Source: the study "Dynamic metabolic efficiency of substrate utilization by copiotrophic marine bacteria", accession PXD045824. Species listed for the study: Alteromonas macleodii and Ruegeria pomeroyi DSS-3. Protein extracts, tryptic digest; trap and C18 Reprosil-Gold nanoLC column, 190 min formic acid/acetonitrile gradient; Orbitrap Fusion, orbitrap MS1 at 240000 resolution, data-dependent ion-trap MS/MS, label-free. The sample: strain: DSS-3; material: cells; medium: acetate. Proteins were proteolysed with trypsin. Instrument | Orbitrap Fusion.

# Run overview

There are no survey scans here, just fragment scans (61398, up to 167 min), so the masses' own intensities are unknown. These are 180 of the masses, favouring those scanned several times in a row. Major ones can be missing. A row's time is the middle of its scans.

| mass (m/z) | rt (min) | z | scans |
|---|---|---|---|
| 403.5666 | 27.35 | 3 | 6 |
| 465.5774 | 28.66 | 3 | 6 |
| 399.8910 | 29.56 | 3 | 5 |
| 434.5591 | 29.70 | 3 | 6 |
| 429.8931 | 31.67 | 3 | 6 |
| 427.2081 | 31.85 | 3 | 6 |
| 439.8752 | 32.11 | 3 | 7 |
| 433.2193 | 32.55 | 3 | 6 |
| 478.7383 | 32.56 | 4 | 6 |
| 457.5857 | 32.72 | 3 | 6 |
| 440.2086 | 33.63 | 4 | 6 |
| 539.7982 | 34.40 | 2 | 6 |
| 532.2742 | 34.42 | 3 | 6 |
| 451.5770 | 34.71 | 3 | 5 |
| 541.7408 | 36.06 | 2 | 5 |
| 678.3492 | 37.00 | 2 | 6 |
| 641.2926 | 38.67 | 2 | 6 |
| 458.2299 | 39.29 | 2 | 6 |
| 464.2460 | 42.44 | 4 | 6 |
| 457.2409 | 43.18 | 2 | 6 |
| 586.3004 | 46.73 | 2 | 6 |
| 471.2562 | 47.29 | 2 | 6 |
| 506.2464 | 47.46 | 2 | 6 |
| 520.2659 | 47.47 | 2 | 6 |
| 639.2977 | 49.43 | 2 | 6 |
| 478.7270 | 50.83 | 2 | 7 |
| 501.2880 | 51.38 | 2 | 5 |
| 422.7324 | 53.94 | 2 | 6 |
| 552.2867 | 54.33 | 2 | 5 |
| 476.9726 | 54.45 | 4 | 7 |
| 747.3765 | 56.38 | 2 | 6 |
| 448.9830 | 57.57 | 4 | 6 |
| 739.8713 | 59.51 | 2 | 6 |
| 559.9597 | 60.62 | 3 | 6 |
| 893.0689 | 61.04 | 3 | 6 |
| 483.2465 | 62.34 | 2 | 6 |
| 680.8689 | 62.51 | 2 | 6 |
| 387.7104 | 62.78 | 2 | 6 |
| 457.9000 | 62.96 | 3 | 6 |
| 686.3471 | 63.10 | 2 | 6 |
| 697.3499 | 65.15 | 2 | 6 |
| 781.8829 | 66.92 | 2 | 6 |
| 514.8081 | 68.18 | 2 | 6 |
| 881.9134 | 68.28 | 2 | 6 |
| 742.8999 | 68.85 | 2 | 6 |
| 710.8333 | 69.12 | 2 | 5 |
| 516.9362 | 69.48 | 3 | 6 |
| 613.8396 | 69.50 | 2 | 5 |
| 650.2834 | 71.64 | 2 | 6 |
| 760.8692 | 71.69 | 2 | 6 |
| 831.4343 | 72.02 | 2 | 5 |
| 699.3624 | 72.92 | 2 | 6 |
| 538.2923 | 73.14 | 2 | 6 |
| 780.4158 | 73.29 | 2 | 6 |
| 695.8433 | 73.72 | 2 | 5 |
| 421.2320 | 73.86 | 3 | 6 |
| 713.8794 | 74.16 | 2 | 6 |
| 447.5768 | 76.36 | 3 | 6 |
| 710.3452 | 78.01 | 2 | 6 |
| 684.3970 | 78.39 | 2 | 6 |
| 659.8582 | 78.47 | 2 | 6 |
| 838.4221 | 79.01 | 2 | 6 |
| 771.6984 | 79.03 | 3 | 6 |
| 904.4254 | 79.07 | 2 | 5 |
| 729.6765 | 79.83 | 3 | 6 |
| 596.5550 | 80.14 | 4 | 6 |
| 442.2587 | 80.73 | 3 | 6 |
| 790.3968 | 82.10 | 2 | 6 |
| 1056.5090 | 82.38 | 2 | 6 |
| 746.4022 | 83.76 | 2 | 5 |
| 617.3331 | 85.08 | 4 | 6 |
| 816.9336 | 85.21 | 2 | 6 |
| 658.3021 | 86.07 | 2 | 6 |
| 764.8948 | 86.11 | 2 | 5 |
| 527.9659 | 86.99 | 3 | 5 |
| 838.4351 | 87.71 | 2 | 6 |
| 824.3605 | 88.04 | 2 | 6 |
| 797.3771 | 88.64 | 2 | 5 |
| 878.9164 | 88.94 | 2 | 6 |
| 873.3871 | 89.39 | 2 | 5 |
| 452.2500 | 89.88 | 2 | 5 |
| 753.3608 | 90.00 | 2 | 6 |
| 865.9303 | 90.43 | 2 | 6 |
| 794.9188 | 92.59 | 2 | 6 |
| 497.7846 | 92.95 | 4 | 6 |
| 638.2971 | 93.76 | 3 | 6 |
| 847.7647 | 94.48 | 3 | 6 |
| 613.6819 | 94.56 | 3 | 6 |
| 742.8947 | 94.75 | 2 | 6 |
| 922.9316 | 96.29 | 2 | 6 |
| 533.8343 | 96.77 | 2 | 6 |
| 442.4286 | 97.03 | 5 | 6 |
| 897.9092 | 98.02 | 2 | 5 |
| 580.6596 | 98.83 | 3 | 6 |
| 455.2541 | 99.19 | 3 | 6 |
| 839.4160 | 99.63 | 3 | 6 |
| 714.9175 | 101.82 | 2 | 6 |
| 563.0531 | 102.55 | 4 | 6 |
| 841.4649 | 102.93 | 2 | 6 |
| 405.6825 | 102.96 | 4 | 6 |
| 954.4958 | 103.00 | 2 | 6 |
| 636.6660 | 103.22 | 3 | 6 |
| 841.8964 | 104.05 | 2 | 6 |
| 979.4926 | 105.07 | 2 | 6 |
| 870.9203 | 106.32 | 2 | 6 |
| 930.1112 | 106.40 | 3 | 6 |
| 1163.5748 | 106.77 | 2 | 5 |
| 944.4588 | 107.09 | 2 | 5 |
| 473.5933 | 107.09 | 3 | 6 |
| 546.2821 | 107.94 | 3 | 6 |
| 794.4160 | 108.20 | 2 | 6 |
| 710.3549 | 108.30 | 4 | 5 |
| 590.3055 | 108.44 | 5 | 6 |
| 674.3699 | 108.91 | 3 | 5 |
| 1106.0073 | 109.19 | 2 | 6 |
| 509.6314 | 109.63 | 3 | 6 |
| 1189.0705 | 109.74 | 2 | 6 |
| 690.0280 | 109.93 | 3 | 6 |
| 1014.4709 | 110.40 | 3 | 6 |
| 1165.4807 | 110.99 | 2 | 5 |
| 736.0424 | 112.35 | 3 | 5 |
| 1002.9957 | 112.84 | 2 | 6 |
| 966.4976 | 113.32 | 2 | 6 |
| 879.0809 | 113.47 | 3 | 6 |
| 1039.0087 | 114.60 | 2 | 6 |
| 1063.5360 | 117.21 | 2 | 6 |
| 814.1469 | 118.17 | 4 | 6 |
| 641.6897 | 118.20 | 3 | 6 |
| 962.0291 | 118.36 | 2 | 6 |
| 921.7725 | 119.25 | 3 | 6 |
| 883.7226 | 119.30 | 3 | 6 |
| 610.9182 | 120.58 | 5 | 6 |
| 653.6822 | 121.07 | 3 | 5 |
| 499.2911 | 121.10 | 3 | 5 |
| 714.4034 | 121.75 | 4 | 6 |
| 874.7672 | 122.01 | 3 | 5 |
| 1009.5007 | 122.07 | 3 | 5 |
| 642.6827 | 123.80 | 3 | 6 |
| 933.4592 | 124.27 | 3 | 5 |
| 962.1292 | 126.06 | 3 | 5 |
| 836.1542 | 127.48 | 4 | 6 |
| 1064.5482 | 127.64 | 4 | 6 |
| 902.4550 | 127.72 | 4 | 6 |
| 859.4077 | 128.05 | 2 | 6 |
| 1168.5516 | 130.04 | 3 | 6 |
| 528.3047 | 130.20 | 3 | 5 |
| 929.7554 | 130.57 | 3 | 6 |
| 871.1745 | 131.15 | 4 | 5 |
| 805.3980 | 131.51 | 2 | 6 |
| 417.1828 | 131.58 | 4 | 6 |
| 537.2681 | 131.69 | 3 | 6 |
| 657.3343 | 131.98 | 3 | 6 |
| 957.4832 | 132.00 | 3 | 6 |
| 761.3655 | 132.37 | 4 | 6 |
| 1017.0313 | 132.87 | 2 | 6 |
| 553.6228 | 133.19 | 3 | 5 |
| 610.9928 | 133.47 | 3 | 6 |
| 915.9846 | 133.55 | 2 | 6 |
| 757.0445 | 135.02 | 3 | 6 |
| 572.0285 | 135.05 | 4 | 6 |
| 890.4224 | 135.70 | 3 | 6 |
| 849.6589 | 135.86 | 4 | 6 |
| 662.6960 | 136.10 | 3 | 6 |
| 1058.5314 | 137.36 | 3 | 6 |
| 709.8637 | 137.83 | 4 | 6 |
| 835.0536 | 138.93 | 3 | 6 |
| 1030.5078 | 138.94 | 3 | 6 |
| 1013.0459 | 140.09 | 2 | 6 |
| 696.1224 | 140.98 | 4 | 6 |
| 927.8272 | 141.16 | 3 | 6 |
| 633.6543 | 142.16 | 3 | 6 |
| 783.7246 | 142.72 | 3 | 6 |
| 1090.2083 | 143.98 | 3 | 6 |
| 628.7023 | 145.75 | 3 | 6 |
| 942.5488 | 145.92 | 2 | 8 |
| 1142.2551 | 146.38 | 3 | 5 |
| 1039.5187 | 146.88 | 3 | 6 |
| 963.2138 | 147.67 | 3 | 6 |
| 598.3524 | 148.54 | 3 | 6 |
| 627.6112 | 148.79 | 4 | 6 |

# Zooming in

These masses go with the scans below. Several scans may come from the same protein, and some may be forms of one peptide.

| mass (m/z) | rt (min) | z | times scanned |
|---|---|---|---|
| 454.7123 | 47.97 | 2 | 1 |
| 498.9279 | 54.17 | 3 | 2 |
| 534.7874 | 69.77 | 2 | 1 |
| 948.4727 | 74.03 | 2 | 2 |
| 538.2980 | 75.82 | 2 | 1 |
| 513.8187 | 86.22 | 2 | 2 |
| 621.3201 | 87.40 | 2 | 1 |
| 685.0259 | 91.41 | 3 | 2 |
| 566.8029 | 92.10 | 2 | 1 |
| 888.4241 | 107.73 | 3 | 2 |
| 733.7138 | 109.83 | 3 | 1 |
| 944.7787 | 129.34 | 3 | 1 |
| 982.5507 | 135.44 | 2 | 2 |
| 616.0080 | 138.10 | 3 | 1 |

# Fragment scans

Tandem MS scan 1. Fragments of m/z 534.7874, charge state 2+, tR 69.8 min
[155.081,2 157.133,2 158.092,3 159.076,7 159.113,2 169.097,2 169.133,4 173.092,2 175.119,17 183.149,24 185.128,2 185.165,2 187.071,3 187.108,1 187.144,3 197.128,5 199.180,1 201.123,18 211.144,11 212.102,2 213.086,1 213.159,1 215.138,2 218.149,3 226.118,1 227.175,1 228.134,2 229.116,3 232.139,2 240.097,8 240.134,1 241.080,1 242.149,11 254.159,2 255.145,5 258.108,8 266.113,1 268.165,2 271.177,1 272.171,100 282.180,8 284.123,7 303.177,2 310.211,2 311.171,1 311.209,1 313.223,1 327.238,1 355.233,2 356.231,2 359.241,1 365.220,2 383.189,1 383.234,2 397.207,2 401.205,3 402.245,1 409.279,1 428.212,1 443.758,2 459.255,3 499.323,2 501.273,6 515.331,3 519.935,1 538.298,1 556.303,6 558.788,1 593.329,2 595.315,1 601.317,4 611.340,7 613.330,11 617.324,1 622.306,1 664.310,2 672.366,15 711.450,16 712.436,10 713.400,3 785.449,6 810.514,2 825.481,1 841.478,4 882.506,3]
Peak identities: y1 +R = 175.119; y2 +P = 272.171; y6 = 672.366; y7 +I = 785.449; y8 +P = 882.506; b2 +DA = 187.071; b3 +P = 284.123; b4 +I = 397.207; y1-NH3 = 158.092; y2-H2O = 254.159; y2-NH3 = 255.145; b3-H2O = 266.113; a2 = 159.076; internal API = 282.180; internal ATLD = 401.205; internal PIATLD = 611.340
Possible identities: {"DAPIATLDPR": "confident, 99%"}
From: Cytoskeleton protein RodZ-like C-terminal domain-containing protein (SPO2595, Q5LQ98)
Apparently also in the isolation window: EQVPVLVAGR [z=2] - y2 = 232.139; b2 = 258.108; y3 = 303.177; y4 = 402.245; y5 = 515.331; y7 = 711.450; y8 = 810.514

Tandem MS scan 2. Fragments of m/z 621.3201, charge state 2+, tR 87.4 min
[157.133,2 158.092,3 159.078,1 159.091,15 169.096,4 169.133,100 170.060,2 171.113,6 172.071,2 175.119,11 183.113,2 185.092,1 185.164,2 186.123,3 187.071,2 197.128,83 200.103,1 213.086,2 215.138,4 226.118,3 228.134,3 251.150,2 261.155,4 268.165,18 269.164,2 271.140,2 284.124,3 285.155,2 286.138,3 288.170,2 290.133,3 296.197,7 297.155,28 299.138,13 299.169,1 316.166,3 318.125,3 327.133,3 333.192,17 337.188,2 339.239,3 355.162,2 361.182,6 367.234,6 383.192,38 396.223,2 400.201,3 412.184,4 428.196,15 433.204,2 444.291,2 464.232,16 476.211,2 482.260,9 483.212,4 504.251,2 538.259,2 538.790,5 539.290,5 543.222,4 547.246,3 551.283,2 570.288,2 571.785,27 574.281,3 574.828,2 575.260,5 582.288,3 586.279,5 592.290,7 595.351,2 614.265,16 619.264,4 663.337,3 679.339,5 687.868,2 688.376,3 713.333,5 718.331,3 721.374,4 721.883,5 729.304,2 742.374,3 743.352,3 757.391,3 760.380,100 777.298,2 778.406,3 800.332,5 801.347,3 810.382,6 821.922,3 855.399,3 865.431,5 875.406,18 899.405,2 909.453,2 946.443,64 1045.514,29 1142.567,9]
Peak identities: y2 +WK = 333.192; y3 +M = 464.232; y4 +Q = 592.290; y6 +PA = 760.380; y7 +D = 875.406; y8 +A = 946.443; y9 +V = 1045.514; y10 +P = 1142.567; y10²⁺ = 571.785; b2 +VP = 197.128; b3 +V = 296.197; b4 +A = 367.234; b5 +D = 482.260; b8 +PAQ = 778.406; b9 +M = 909.453; y2-NH3 = 316.166; y4-H2O = 574.281; y4-NH3 = 575.260; y6-NH3 = 743.352; a2 = 169.133; a4 = 339.239; internal AD-CO = 159.078; internal PA = 169.096; internal VA = 171.113; internal DP-CO = 185.092; internal AD = 187.071; internal AQ = 200.103; internal DP = 213.086; internal PVA = 268.165; internal ADP = 284.124; internal VAD = 286.138; internal MW-CO = 290.133; internal PAQ = 297.155; internal MW = 318.125; internal ADPA = 355.162; internal PVAD = 383.192; internal DPAQ = 412.184; internal PAQM = 428.196; internal PVADPA = 551.283; imm. W = 159.091
Possible identities: {"VPVADPAQMWK": "confident, 99%"}
From: Uncharacterized protein (SPO2723, Q5LPX3)
Apparently also in the isolation window: YYLNGVYMHVADGDGGK [z=3] - y3 = 261.155; b2 = 327.133; y5 = 433.204; y7 = 619.264; y8 = 718.331; y9 = 855.399

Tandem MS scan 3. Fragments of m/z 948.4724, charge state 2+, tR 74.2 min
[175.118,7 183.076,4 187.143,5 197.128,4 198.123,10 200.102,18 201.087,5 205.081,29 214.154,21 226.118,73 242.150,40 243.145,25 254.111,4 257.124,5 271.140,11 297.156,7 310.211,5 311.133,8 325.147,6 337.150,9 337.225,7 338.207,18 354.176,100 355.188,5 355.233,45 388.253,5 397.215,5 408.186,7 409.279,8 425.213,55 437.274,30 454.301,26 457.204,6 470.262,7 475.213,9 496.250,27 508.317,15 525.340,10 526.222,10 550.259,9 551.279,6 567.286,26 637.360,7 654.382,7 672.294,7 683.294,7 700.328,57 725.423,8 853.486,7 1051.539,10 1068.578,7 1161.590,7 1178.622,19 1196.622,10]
Peak identities: y2 +AD = 205.081; y5 +QAA = 475.213; y7 +PQ = 700.328; b2 +QL = 242.150; b3 +L = 355.233; b4 +V = 454.301; b5 +A = 525.340; b6 +E = 654.382; b7 +A = 725.423; b8 +Q = 853.486; b10 +NT = 1068.578; b11 +Q = 1196.622; y5-H2O = 457.204; y7-NH3 = 683.294; b3-H2O = 337.225; b3-NH3 = 338.207; b4-NH3 = 437.274; b5-NH3 = 508.317; b6-NH3 = 637.360; b10-NH3 = 1051.539; b11-H2O = 1178.622; a2 = 214.154; internal AE-H2O = 183.076; internal QP-CO = 198.123; internal AQ = 200.102; internal AE = 201.087; internal QP = 226.118; internal QQ = 257.124; internal QAA = 271.140; internal QPQ = 354.176; internal PQQA = 425.213; internal PQQAA = 496.250; internal PQQAAA = 567.286
Possible identities: {"QLLVAEAQNTQPQQAAAD": "confident, 99%"}
From: Cytoskeleton protein RodZ-like C-terminal domain-containing protein (SPO2595, Q5LQ98)

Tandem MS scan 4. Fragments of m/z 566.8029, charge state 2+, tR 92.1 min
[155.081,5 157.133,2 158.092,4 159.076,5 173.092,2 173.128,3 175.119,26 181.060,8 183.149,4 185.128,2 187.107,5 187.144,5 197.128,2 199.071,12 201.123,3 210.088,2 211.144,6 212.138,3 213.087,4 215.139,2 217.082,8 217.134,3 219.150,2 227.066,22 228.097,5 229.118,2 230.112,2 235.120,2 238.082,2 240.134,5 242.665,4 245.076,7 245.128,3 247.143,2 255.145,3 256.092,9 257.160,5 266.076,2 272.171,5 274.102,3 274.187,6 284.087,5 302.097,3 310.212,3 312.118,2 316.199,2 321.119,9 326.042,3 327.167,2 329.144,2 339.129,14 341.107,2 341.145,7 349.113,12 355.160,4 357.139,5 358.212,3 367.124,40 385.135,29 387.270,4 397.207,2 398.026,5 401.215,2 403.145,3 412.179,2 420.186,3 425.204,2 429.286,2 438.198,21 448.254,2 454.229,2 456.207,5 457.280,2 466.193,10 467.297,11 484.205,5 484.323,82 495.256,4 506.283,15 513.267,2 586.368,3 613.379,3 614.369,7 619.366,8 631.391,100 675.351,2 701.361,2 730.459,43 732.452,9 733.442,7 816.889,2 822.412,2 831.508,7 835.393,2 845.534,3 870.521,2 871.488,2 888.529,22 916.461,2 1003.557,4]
Peak identities: y1 +R = 175.119; y2 +V = 274.187; y3 +L = 387.270; y4 +P = 484.323; y5 +F = 631.391; y5²⁺ = 316.199; y6 +V = 730.459; y7 +T = 831.508; y8 +G = 888.529; y9 +D = 1003.557; b2 +ED = 245.076; b3 +G = 302.097; b4 +T = 403.145; y1-NH3 = 158.092; y2-NH3 = 257.160; y4-NH3 = 467.297; y5-NH3 = 614.369; y8-H2O = 870.521; b2-H2O = 227.066; b3-H2O = 284.087; b4-H2O = 385.135; b5-H2O = 484.205; a2 = 217.082; a3 = 274.102; internal GT = 159.076; internal TV-CO = 173.128; internal PL-CO = 183.149; internal TV = 201.123; internal PL = 211.144; internal FP-CO = 217.134; internal VF-CO = 219.150; internal FP = 245.128; internal VF = 247.143; internal PLV = 310.212; internal FPL = 358.212; internal VFPL = 457.280
Possible identities: {"EDGTVFPLVR": "confident, 99%"}
From: Uncharacterized protein (SPO2723, Q5LPX3)

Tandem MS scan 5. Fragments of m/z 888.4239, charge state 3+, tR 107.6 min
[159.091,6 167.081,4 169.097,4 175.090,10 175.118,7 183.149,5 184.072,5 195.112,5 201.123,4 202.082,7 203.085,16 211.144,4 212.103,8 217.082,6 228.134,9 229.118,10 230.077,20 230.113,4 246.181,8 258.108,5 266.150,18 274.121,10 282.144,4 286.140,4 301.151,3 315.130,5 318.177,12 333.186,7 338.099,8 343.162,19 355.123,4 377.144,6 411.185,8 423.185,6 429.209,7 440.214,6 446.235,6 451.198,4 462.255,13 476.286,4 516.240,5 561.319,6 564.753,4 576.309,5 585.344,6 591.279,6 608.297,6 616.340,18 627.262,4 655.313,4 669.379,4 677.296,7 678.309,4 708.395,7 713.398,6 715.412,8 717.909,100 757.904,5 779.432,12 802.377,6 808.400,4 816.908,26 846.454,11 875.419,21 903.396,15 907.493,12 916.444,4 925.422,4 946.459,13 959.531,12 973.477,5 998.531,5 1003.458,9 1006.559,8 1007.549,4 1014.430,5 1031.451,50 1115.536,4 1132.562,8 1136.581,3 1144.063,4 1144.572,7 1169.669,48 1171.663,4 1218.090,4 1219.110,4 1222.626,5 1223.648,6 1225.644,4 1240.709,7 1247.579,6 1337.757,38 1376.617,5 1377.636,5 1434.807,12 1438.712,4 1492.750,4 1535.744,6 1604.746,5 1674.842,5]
Peak identities: y2 +VK = 246.181; y4 +SE = 462.255; y5 +V = 561.319; y6 +F = 708.395; y7 +A = 779.432; y8 +Q = 907.493; y9 +V = 1006.559; y11 +SE = 1222.626; y13 +SE = 1438.712; y14 +P = 1535.744; y15²⁺ +P = 816.908; y21²⁺ = 1144.063; b2 +ND = 230.077; b3 +F = 377.144; b6 +SGR = 677.296; b8 +PE = 903.396; b9 +Q = 1031.451; b9²⁺ = 516.240; b10²⁺ +P = 564.753; y15-NH3²⁺ = 808.400; b9-NH3 = 1014.430; a2 = 202.082; a9 = 1003.458; internal PPS = 282.144; internal PPSE = 411.185; internal PPSESE = 627.262; y21²⁺ 13C = 1144.572
Possible identities: {"NDFSGRPEQPPSESEVQAFVSEVK": "confident, 99%"}
From: Uncharacterized protein (SPO2723, Q5LPX3)

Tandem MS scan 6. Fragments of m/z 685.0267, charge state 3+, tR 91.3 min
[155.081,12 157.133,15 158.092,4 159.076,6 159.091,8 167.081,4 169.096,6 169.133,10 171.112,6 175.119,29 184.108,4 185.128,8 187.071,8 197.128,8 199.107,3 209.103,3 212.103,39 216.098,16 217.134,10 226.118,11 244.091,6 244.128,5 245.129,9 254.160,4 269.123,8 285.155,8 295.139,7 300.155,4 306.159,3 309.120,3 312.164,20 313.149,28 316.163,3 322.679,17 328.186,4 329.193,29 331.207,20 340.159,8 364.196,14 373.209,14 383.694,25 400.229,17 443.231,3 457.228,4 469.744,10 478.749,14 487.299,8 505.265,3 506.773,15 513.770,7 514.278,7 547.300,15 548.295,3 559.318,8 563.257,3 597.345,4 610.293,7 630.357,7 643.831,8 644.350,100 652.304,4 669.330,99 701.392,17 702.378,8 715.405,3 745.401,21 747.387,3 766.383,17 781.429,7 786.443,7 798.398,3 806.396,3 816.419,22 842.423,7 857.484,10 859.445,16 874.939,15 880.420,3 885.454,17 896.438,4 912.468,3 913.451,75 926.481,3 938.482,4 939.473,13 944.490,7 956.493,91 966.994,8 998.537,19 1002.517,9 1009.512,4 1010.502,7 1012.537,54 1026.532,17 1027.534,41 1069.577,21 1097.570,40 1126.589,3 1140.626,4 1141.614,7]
Peak identities: y1 +R = 175.119; y3 +PG = 329.193; y4 +A = 400.229; y5 +F = 547.300; y6 +P = 644.350; y6²⁺ = 322.679; y7 +T = 745.401; y8 +N = 859.445; y9 +P = 956.493; y9²⁺ = 478.749; y10 +A = 1027.534; y11 +I = 1140.626; b2 +RP = 254.160; b6 = 669.330; b7 +P = 766.383; b7²⁺ = 383.694; b8 +F = 913.451; b8²⁺ = 457.228; b9 +I = 1026.532; b9²⁺ = 513.770; b10 +A = 1097.570; y1-NH3 = 158.092; y3-NH3 = 312.164; y7-H2O²⁺ = 364.196; y8-NH3 = 842.423; y9-H2O = 938.482; y9-NH3 = 939.473; y9-H2O²⁺ = 469.744; y10-NH3 = 1010.502; y15-H2O²⁺ = 798.398; b6-NH3 = 652.304; b9-NH3 = 1009.512; a8 = 885.454; a9 = 998.537; a10 = 1069.577; internal PG = 155.081; internal IA-CO = 157.133; internal AP = 169.096; internal PV-CO = 169.133; internal TP-CO = 171.112; internal PN-CO = 184.108; internal IA = 185.128; internal PV = 197.128; internal TP = 199.107; internal PN = 212.103; internal NT = 216.098; internal PF-CO = 217.134; internal APG = 226.118; internal PF = 245.129; internal PNT-H2O = 295.139; internal PNT = 313.149; internal PFA = 316.163
Possible identities: {"RPVSNDPFIAPNTPFAPGR": "confident, 99%"}
From: Cytoskeleton protein RodZ-like C-terminal domain-containing protein (SPO2595, Q5LQ98)

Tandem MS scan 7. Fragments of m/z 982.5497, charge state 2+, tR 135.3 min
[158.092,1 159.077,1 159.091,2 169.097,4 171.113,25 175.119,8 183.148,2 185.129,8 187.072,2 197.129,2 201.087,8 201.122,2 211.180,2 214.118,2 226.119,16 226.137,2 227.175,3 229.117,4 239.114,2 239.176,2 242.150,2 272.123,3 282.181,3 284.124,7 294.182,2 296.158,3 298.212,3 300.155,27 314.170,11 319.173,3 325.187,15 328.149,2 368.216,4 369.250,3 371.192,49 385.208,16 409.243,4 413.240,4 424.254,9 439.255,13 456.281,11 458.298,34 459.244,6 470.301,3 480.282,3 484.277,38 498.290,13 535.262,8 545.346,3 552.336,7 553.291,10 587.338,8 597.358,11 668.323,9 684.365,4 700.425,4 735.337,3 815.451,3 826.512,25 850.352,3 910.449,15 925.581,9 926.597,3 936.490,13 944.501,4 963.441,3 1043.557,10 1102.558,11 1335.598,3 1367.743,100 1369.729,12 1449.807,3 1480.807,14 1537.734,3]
Peak identities: y4 = 458.298; y5 +E = 587.338; y6 +L = 700.425; y7 +D = 815.451; y8 +E = 944.501; y9 +V = 1043.557; y12 +PQV = 1367.743; b2 +AV = 171.113; b3 +E = 300.155; b4 +A = 371.192; b5 +L = 484.277; b6 +L = 597.358; a5 = 456.281; internal AL = 185.129; internal EA = 201.087; internal VE-CO = 201.122; internal PQ = 226.119; internal LL = 227.175; internal VE = 229.117; internal EAL-H2O = 296.158; internal ALL = 298.212; internal EAL = 314.170; internal PQV = 325.187; internal EPT = 328.149; internal VEAL = 413.240; internal PQVV = 424.254; internal PQVVED = 668.323
Possible identities: {"AVEALLPQVVEDLEPTLK": "confident, 99%"}
From: Cytoskeleton protein RodZ-like C-terminal domain-containing protein (SPO2595, Q5LQ98)

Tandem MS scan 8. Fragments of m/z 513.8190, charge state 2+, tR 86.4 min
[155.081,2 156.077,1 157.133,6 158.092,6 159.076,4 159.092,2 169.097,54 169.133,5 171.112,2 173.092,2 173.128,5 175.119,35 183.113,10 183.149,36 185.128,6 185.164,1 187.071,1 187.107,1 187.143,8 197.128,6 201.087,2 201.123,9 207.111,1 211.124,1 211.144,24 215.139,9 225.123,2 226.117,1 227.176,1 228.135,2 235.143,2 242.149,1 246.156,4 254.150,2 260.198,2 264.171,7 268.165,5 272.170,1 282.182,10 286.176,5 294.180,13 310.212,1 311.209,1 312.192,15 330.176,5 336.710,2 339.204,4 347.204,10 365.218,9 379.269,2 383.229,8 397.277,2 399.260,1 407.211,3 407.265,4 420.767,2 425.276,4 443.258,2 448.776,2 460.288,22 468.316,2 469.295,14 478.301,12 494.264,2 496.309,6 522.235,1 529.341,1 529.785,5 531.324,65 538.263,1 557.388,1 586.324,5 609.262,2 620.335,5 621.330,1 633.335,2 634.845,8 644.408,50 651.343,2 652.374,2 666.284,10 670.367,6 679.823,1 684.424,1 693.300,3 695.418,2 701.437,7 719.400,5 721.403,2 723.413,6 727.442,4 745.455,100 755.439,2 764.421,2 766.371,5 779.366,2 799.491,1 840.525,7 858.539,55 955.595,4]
Peak identities: y1 +R = 175.119; y2 +A = 246.156; y3 +T = 347.204; y4 +L = 460.288; y5 +A = 531.324; y6 +L = 644.408; y7 +T = 745.455; y8 +L = 858.539; y9 +P = 955.595; y9²⁺ = 478.301; b2 +AP = 169.097; b3 +L = 282.182; b4 +T = 383.229; b5 +L = 496.309; y1-NH3 = 158.092; y3-NH3 = 330.176; y4-NH3 = 443.258; y7-H2O = 727.442; y8-H2O = 840.525; y8-H2O²⁺ = 420.767; y9-H2O²⁺ = 469.295; b3-H2O = 264.171; b4-H2O = 365.218; a5 = 468.316; internal TA-H2O = 155.081; internal LA-CO = 157.133; internal TA = 173.092; internal PL-CO = 183.149; internal LA = 185.128; internal LT-CO = 187.143; internal LT-H2O = 197.128; internal PL = 211.144; internal LT = 215.139; internal TLA-H2O = 268.165; internal TLA = 286.176; internal PLT-H2O = 294.180; internal PLT = 312.192; internal LTLA = 399.260; internal PLTL = 425.276
Possible identities: {"APLTLALTAR": "confident, 99%"}
From: Uncharacterized protein (SPO2723, Q5LPX3)

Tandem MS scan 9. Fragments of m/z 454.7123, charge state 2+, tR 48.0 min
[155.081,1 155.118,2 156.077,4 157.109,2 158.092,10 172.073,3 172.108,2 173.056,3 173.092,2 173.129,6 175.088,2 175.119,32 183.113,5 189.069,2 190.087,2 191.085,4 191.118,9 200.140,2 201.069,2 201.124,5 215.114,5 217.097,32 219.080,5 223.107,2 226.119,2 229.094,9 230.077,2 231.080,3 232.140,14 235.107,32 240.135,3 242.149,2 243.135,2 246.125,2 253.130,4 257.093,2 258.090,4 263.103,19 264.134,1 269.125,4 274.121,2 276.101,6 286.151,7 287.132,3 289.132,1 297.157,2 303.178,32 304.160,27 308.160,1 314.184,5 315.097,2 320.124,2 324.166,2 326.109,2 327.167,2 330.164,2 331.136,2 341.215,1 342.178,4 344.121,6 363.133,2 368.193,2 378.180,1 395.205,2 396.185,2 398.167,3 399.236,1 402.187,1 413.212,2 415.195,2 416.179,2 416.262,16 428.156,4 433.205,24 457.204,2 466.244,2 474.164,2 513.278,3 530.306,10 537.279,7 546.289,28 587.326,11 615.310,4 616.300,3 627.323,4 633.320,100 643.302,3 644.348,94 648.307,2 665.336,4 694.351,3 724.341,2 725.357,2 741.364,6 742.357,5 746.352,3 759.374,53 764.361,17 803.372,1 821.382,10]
Peak identities: y1 +R = 175.119; y2 +E = 304.160; y3 +E = 433.205; y4 +L = 546.289; y5 +S = 633.320; y6 +M = 764.361; y7 +G = 821.382; b3 +SGM = 276.101; b4 +S = 363.133; y1-H2O = 157.109; y1-NH3 = 158.092; y2-H2O = 286.151; y2-NH3 = 287.132; y3-H2O = 415.195; y3-NH3 = 416.179; y5-H2O = 615.310; y5-NH3 = 616.300; y5-H2O²⁺ = 308.160; y6-H2O = 746.352; y7-H2O = 803.372; y7-H2O²⁺ = 402.187; b3-H2O = 258.090; internal SLE = 330.164
Possible identities: {"SGMSLEER": "confident, 99%"}
From: Uncharacterized protein (SPO2723, Q5LPX3)

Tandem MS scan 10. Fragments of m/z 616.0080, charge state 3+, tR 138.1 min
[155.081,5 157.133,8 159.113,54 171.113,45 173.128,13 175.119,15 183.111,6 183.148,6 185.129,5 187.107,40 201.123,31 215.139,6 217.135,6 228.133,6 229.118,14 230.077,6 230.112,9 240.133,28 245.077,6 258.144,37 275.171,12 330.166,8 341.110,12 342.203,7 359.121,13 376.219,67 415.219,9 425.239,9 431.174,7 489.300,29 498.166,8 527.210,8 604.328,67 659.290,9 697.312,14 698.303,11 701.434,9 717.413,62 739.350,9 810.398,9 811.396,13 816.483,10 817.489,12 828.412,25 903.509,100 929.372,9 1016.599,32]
Peak identities: none made
Possible identities: not identified

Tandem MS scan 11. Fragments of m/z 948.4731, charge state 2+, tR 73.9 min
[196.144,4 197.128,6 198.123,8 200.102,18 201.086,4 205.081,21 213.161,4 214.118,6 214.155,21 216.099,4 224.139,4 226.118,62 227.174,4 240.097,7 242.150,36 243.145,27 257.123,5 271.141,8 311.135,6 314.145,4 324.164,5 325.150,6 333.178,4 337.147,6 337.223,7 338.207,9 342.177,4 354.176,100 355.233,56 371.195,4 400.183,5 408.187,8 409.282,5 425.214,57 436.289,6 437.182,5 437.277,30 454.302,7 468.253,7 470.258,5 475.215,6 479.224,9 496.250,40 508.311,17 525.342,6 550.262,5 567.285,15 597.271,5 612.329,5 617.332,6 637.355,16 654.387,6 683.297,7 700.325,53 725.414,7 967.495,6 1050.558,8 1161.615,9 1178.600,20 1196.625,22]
The same precursor as scan 3 and at about the same time. Recurring here: scan 3's b4, b5, b6, b7, b11, y2, y5 and y7.
Peak identities: y2 +AD = 205.081; y5 +QAA = 475.215; y7 +PQ = 700.325; b2 +QL = 242.150; b3 +L = 355.233; b4 +V = 454.302; b5 +A = 525.342; b6 +E = 654.387; b7 +A = 725.414; b11 = 1196.625; y7-NH3 = 683.297; b2-H2O = 224.139; b3-H2O = 337.223; b3-NH3 = 338.207; b4-H2O = 436.289; b4-NH3 = 437.277; b5-NH3 = 508.311; b6-NH3 = 637.355; b10-H2O = 1050.558; a2 = 214.155; internal QP-CO = 198.123; internal AQ = 200.102; internal AE = 201.086; internal LV = 213.161; internal AAA = 214.118; internal NT = 216.099; internal QP = 226.118; internal LL = 227.174; internal QQ = 257.123; internal QAA = 271.141; internal AQN = 314.145; internal QAAA = 342.177; internal QPQ = 354.176; internal VAEA = 371.195; internal AEAQ = 400.183; internal PQQA = 425.214; internal PQQAA = 496.250; internal PQQAAA = 567.285
Possible identities: {"QLLVAEAQNTQPQQAAAD": "confident, 99%"}
From: Cytoskeleton protein RodZ-like C-terminal domain-containing protein (SPO2595, Q5LQ98)

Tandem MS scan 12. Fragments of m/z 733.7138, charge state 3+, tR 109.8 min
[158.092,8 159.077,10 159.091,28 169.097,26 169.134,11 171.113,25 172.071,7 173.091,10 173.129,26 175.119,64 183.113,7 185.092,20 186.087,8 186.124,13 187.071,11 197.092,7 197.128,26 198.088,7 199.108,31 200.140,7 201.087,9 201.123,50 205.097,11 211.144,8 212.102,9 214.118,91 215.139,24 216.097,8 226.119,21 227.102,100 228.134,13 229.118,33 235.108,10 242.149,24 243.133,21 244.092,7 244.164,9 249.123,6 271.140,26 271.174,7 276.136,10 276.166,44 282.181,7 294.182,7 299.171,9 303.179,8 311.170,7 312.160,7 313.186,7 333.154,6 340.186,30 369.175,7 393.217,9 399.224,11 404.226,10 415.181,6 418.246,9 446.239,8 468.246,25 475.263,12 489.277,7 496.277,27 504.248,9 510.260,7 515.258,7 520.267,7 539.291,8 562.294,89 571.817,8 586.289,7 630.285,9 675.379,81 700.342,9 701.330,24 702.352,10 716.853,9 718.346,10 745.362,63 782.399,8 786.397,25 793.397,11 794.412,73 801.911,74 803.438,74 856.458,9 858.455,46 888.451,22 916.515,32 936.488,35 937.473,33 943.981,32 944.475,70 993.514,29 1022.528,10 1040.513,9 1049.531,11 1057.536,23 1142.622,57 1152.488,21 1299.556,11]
Peak identities: y1 +R = 175.119; y2 +Q = 303.179; y3 +T = 404.226; y4 +A = 475.263; y5 +S = 562.294; y6 +L = 675.379; y7 +Q = 803.438; y8 +I = 916.515; y10 +PE = 1142.622; y10²⁺ = 571.817; b2 +TV = 201.123; b7 = 718.346; b10 +PEL = 1057.536; y1-NH3 = 158.092; y7-H2O²⁺ = 393.217; b2-H2O = 183.113; b6-NH3 = 630.285; b7-H2O = 700.342; b7-NH3 = 701.330; b10-NH3 = 1040.513; a2 = 173.129; internal VGN = 271.140; internal PEL = 340.186; internal PEIQ = 468.246
Possible identities: {"TVGNFQAPELPEIQLSATQR": "fairly confident, 90%"}
From: Cytoskeleton protein RodZ-like C-terminal domain-containing protein (SPO2595, Q5LQ98)

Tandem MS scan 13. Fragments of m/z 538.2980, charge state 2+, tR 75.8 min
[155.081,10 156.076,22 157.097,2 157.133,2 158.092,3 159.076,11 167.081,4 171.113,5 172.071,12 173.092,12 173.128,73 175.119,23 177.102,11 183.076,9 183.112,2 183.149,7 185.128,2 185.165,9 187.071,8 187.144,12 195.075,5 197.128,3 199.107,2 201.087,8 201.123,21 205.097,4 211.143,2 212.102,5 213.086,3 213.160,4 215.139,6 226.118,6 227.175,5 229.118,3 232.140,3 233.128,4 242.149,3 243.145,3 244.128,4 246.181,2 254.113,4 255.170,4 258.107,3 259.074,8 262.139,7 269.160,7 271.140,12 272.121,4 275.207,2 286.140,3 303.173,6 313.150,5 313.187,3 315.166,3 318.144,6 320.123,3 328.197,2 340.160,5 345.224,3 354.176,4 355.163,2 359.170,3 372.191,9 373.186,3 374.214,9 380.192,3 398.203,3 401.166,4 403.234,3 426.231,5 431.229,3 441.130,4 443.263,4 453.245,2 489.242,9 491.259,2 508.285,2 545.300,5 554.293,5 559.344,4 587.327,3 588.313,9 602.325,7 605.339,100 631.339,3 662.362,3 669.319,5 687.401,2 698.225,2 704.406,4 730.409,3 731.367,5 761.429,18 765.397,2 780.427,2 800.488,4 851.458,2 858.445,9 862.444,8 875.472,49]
Peak identities: y1 +R = 175.119; y3 +GL = 345.224; y4 +Y = 508.285; y5 +P = 605.339; y5²⁺ = 303.173; y6 +V = 704.406; y7 +G = 761.429; y8 +N = 875.472; b2 +SI = 201.123; b3 +N = 315.166; b4 +G = 372.191; b7 +VPY = 731.367; y1-NH3 = 158.092; y3-NH3 = 328.197; y4-NH3 = 491.259; y5-NH3 = 588.313; y8-NH3 = 858.445; b2-H2O = 183.112; b4-H2O = 354.176; b4-NH3 = 355.163; b5-H2O = 453.245; a2 = 173.128; internal GV = 157.097; internal GL = 171.113; internal NG = 172.071; internal VP = 197.128; internal NGV = 271.140; internal PYG = 318.144; internal PYGL = 431.229
Possible identities: {"SINGVPYGLR": "confident, 99%"}
From: Uncharacterized protein (SPO2723, Q5LPX3)

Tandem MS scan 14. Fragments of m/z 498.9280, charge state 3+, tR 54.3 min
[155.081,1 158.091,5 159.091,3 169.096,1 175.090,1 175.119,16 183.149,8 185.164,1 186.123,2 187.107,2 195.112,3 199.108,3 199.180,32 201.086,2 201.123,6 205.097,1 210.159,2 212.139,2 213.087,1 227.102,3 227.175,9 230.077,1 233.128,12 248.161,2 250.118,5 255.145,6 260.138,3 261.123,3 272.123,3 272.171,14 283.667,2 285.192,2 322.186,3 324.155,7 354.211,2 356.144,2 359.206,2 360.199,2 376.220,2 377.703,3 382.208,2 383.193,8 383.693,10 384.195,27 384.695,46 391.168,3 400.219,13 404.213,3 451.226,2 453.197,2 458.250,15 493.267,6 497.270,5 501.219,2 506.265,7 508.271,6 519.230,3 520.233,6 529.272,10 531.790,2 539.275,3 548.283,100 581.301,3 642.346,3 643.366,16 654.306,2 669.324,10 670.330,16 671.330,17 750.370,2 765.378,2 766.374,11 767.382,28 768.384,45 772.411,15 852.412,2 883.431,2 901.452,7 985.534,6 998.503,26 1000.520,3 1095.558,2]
Peak identities: y1 +R = 175.119; y2 +P = 272.171; y3 +W = 458.250; y5 +GK = 643.366; y5²⁺ = 322.186; y6 +E = 772.411; y7 +E = 901.452; y7²⁺ = 451.226; y8 +P = 998.503; y9 +P = 1095.558; y9²⁺ = 548.283; b3 +KVG = 285.192; b4 +D = 400.219; b5 +P = 497.270; b8 +PEE = 852.412; y1-NH3 = 158.091; y2-NH3 = 255.145; y6-H2O²⁺ = 377.703; y9-H2O²⁺ = 539.275; b2-H2O = 210.159; b4-H2O = 382.208; b4-NH3 = 383.193; internal VGD = 272.123; internal PPE = 324.155; internal PEE = 356.144; internal PPEE = 453.197; imm. W = 159.091
Possible identities: {"KVGDPPEEGKWPR": "confident, 99%"}
From: Uncharacterized protein (SPO2723, Q5LPX3)

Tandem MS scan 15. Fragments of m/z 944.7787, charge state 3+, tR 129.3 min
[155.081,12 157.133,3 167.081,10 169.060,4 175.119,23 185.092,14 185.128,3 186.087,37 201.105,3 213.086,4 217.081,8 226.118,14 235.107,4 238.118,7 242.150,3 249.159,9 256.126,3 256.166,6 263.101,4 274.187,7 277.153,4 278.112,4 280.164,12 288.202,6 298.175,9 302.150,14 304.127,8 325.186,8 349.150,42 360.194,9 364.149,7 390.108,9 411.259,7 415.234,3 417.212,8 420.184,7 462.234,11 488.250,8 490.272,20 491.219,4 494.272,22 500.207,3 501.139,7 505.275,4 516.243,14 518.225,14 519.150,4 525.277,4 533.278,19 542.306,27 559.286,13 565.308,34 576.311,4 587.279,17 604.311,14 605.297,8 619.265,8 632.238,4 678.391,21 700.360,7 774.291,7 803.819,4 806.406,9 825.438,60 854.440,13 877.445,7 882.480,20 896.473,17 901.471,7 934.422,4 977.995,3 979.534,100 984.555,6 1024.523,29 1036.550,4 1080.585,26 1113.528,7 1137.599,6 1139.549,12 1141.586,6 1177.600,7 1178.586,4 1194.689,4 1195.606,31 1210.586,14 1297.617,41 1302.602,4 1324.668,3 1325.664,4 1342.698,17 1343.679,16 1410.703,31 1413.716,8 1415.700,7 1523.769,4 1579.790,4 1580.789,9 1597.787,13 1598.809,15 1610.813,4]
Peak identities: y1 +R = 175.119; y2 +V = 274.187; y4 +GY = 494.272; y5 +A = 565.308; y6 +I = 678.391; y8 +GF = 882.480; y9 +P = 979.534; y9²⁺ = 490.272; y10 +T = 1080.585; y11 +D = 1195.606; y13 +AF = 1413.716; y15 +PS = 1597.787; b2 +AN = 186.087; b3 +Y = 349.150; b4 +I = 462.234; b5 +A = 533.278; b6 +A = 604.311; y11-H2O = 1177.600; y11-NH3 = 1178.586; y12-H2O = 1324.668; y12-NH3 = 1325.664; y15-H2O = 1579.790; y15-NH3 = 1580.789; b2-NH3 = 169.060; b5-NH3 = 516.243; b6-NH3 = 587.279; b7-NH3 = 700.360; a5 = 505.275; a6 = 576.311; internal PG = 155.081; internal IA-CO = 157.133; internal PS-H2O = 167.081; internal PS = 185.092; internal IA = 185.128; internal DP = 213.086; internal DT = 217.081; internal FD-CO = 235.107; internal PSA-H2O = 238.118; internal IAG = 242.150; internal YI-CO = 249.159; internal PSA = 256.126; internal IAA = 256.166; internal FD = 263.101; internal YI = 277.153; internal NY = 278.112; internal PGF = 302.150; internal FDT = 364.149; internal NC(+57.02)D = 390.108; internal PGFI = 415.234; internal PSAFD = 518.225; internal ENC(+57.02)D = 519.150
Possible identities: {"ANYIAAIENC(+57.02)DPSAFDTPGFIAGYVR": "confident, 99%"}
From: Cytoskeleton protein RodZ-like C-terminal domain-containing protein (SPO2595, Q5LQ98)

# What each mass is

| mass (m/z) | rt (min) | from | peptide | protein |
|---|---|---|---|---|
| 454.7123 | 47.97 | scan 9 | SGMSLEER | Uncharacterized protein (Q5LPX3) |
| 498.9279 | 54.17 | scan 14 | KVGDPPEEGKWPR | Uncharacterized protein (Q5LPX3) |
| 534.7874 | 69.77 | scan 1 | DAPIATLDPR | Cytoskeleton protein RodZ-like C-terminal domain-containing protein (Q5LQ98) |
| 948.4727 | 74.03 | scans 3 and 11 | QLLVAEAQNTQPQQAAAD | Cytoskeleton protein RodZ-like C-terminal domain-containing protein (Q5LQ98) |
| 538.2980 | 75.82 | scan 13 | SINGVPYGLR | Uncharacterized protein (Q5LPX3) |
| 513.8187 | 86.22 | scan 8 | APLTLALTAR | Uncharacterized protein (Q5LPX3) |
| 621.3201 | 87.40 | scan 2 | VPVADPAQMWK | Uncharacterized protein (Q5LPX3) |
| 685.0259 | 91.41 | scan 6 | RPVSNDPFIAPNTPFAPGR | Cytoskeleton protein RodZ-like C-terminal domain-containing protein (Q5LQ98) |
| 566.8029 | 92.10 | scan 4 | EDGTVFPLVR | Uncharacterized protein (Q5LPX3) |
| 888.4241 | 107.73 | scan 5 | NDFSGRPEQPPSESEVQAFVSEVK | Uncharacterized protein (Q5LPX3) |
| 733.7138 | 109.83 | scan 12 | TVGNFQAPELPEIQLSATQR | Cytoskeleton protein RodZ-like C-terminal domain-containing protein (Q5LQ98) |
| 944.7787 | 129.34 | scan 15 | ANYIAAIENC(+57.02)DPSAFDTPGFIAGYVR | Cytoskeleton protein RodZ-like C-terminal domain-containing protein (Q5LQ98) |
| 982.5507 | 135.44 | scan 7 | AVEALLPQVVEDLEPTLK | Cytoskeleton protein RodZ-like C-terminal domain-containing protein (Q5LQ98) |
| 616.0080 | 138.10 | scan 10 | unknown | - |

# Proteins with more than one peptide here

- Scans 1, 3, 6, 7, 11, 12 and 15: 6 peptides of Cytoskeleton protein RodZ-like C-terminal domain-containing protein (SPO2595, Q5LQ98). These scans cover residues 54-79, 125-143, 237-284 and 384-401 of its 401 residues.
- Scans 2, 4, 5, 8, 9, 13 and 14: 7 peptides of Uncharacterized protein (SPO2723, Q5LPX3). These scans cover residues 161-184, 281-298, 331-340, 361-381 and 465-477 of its 518 residues.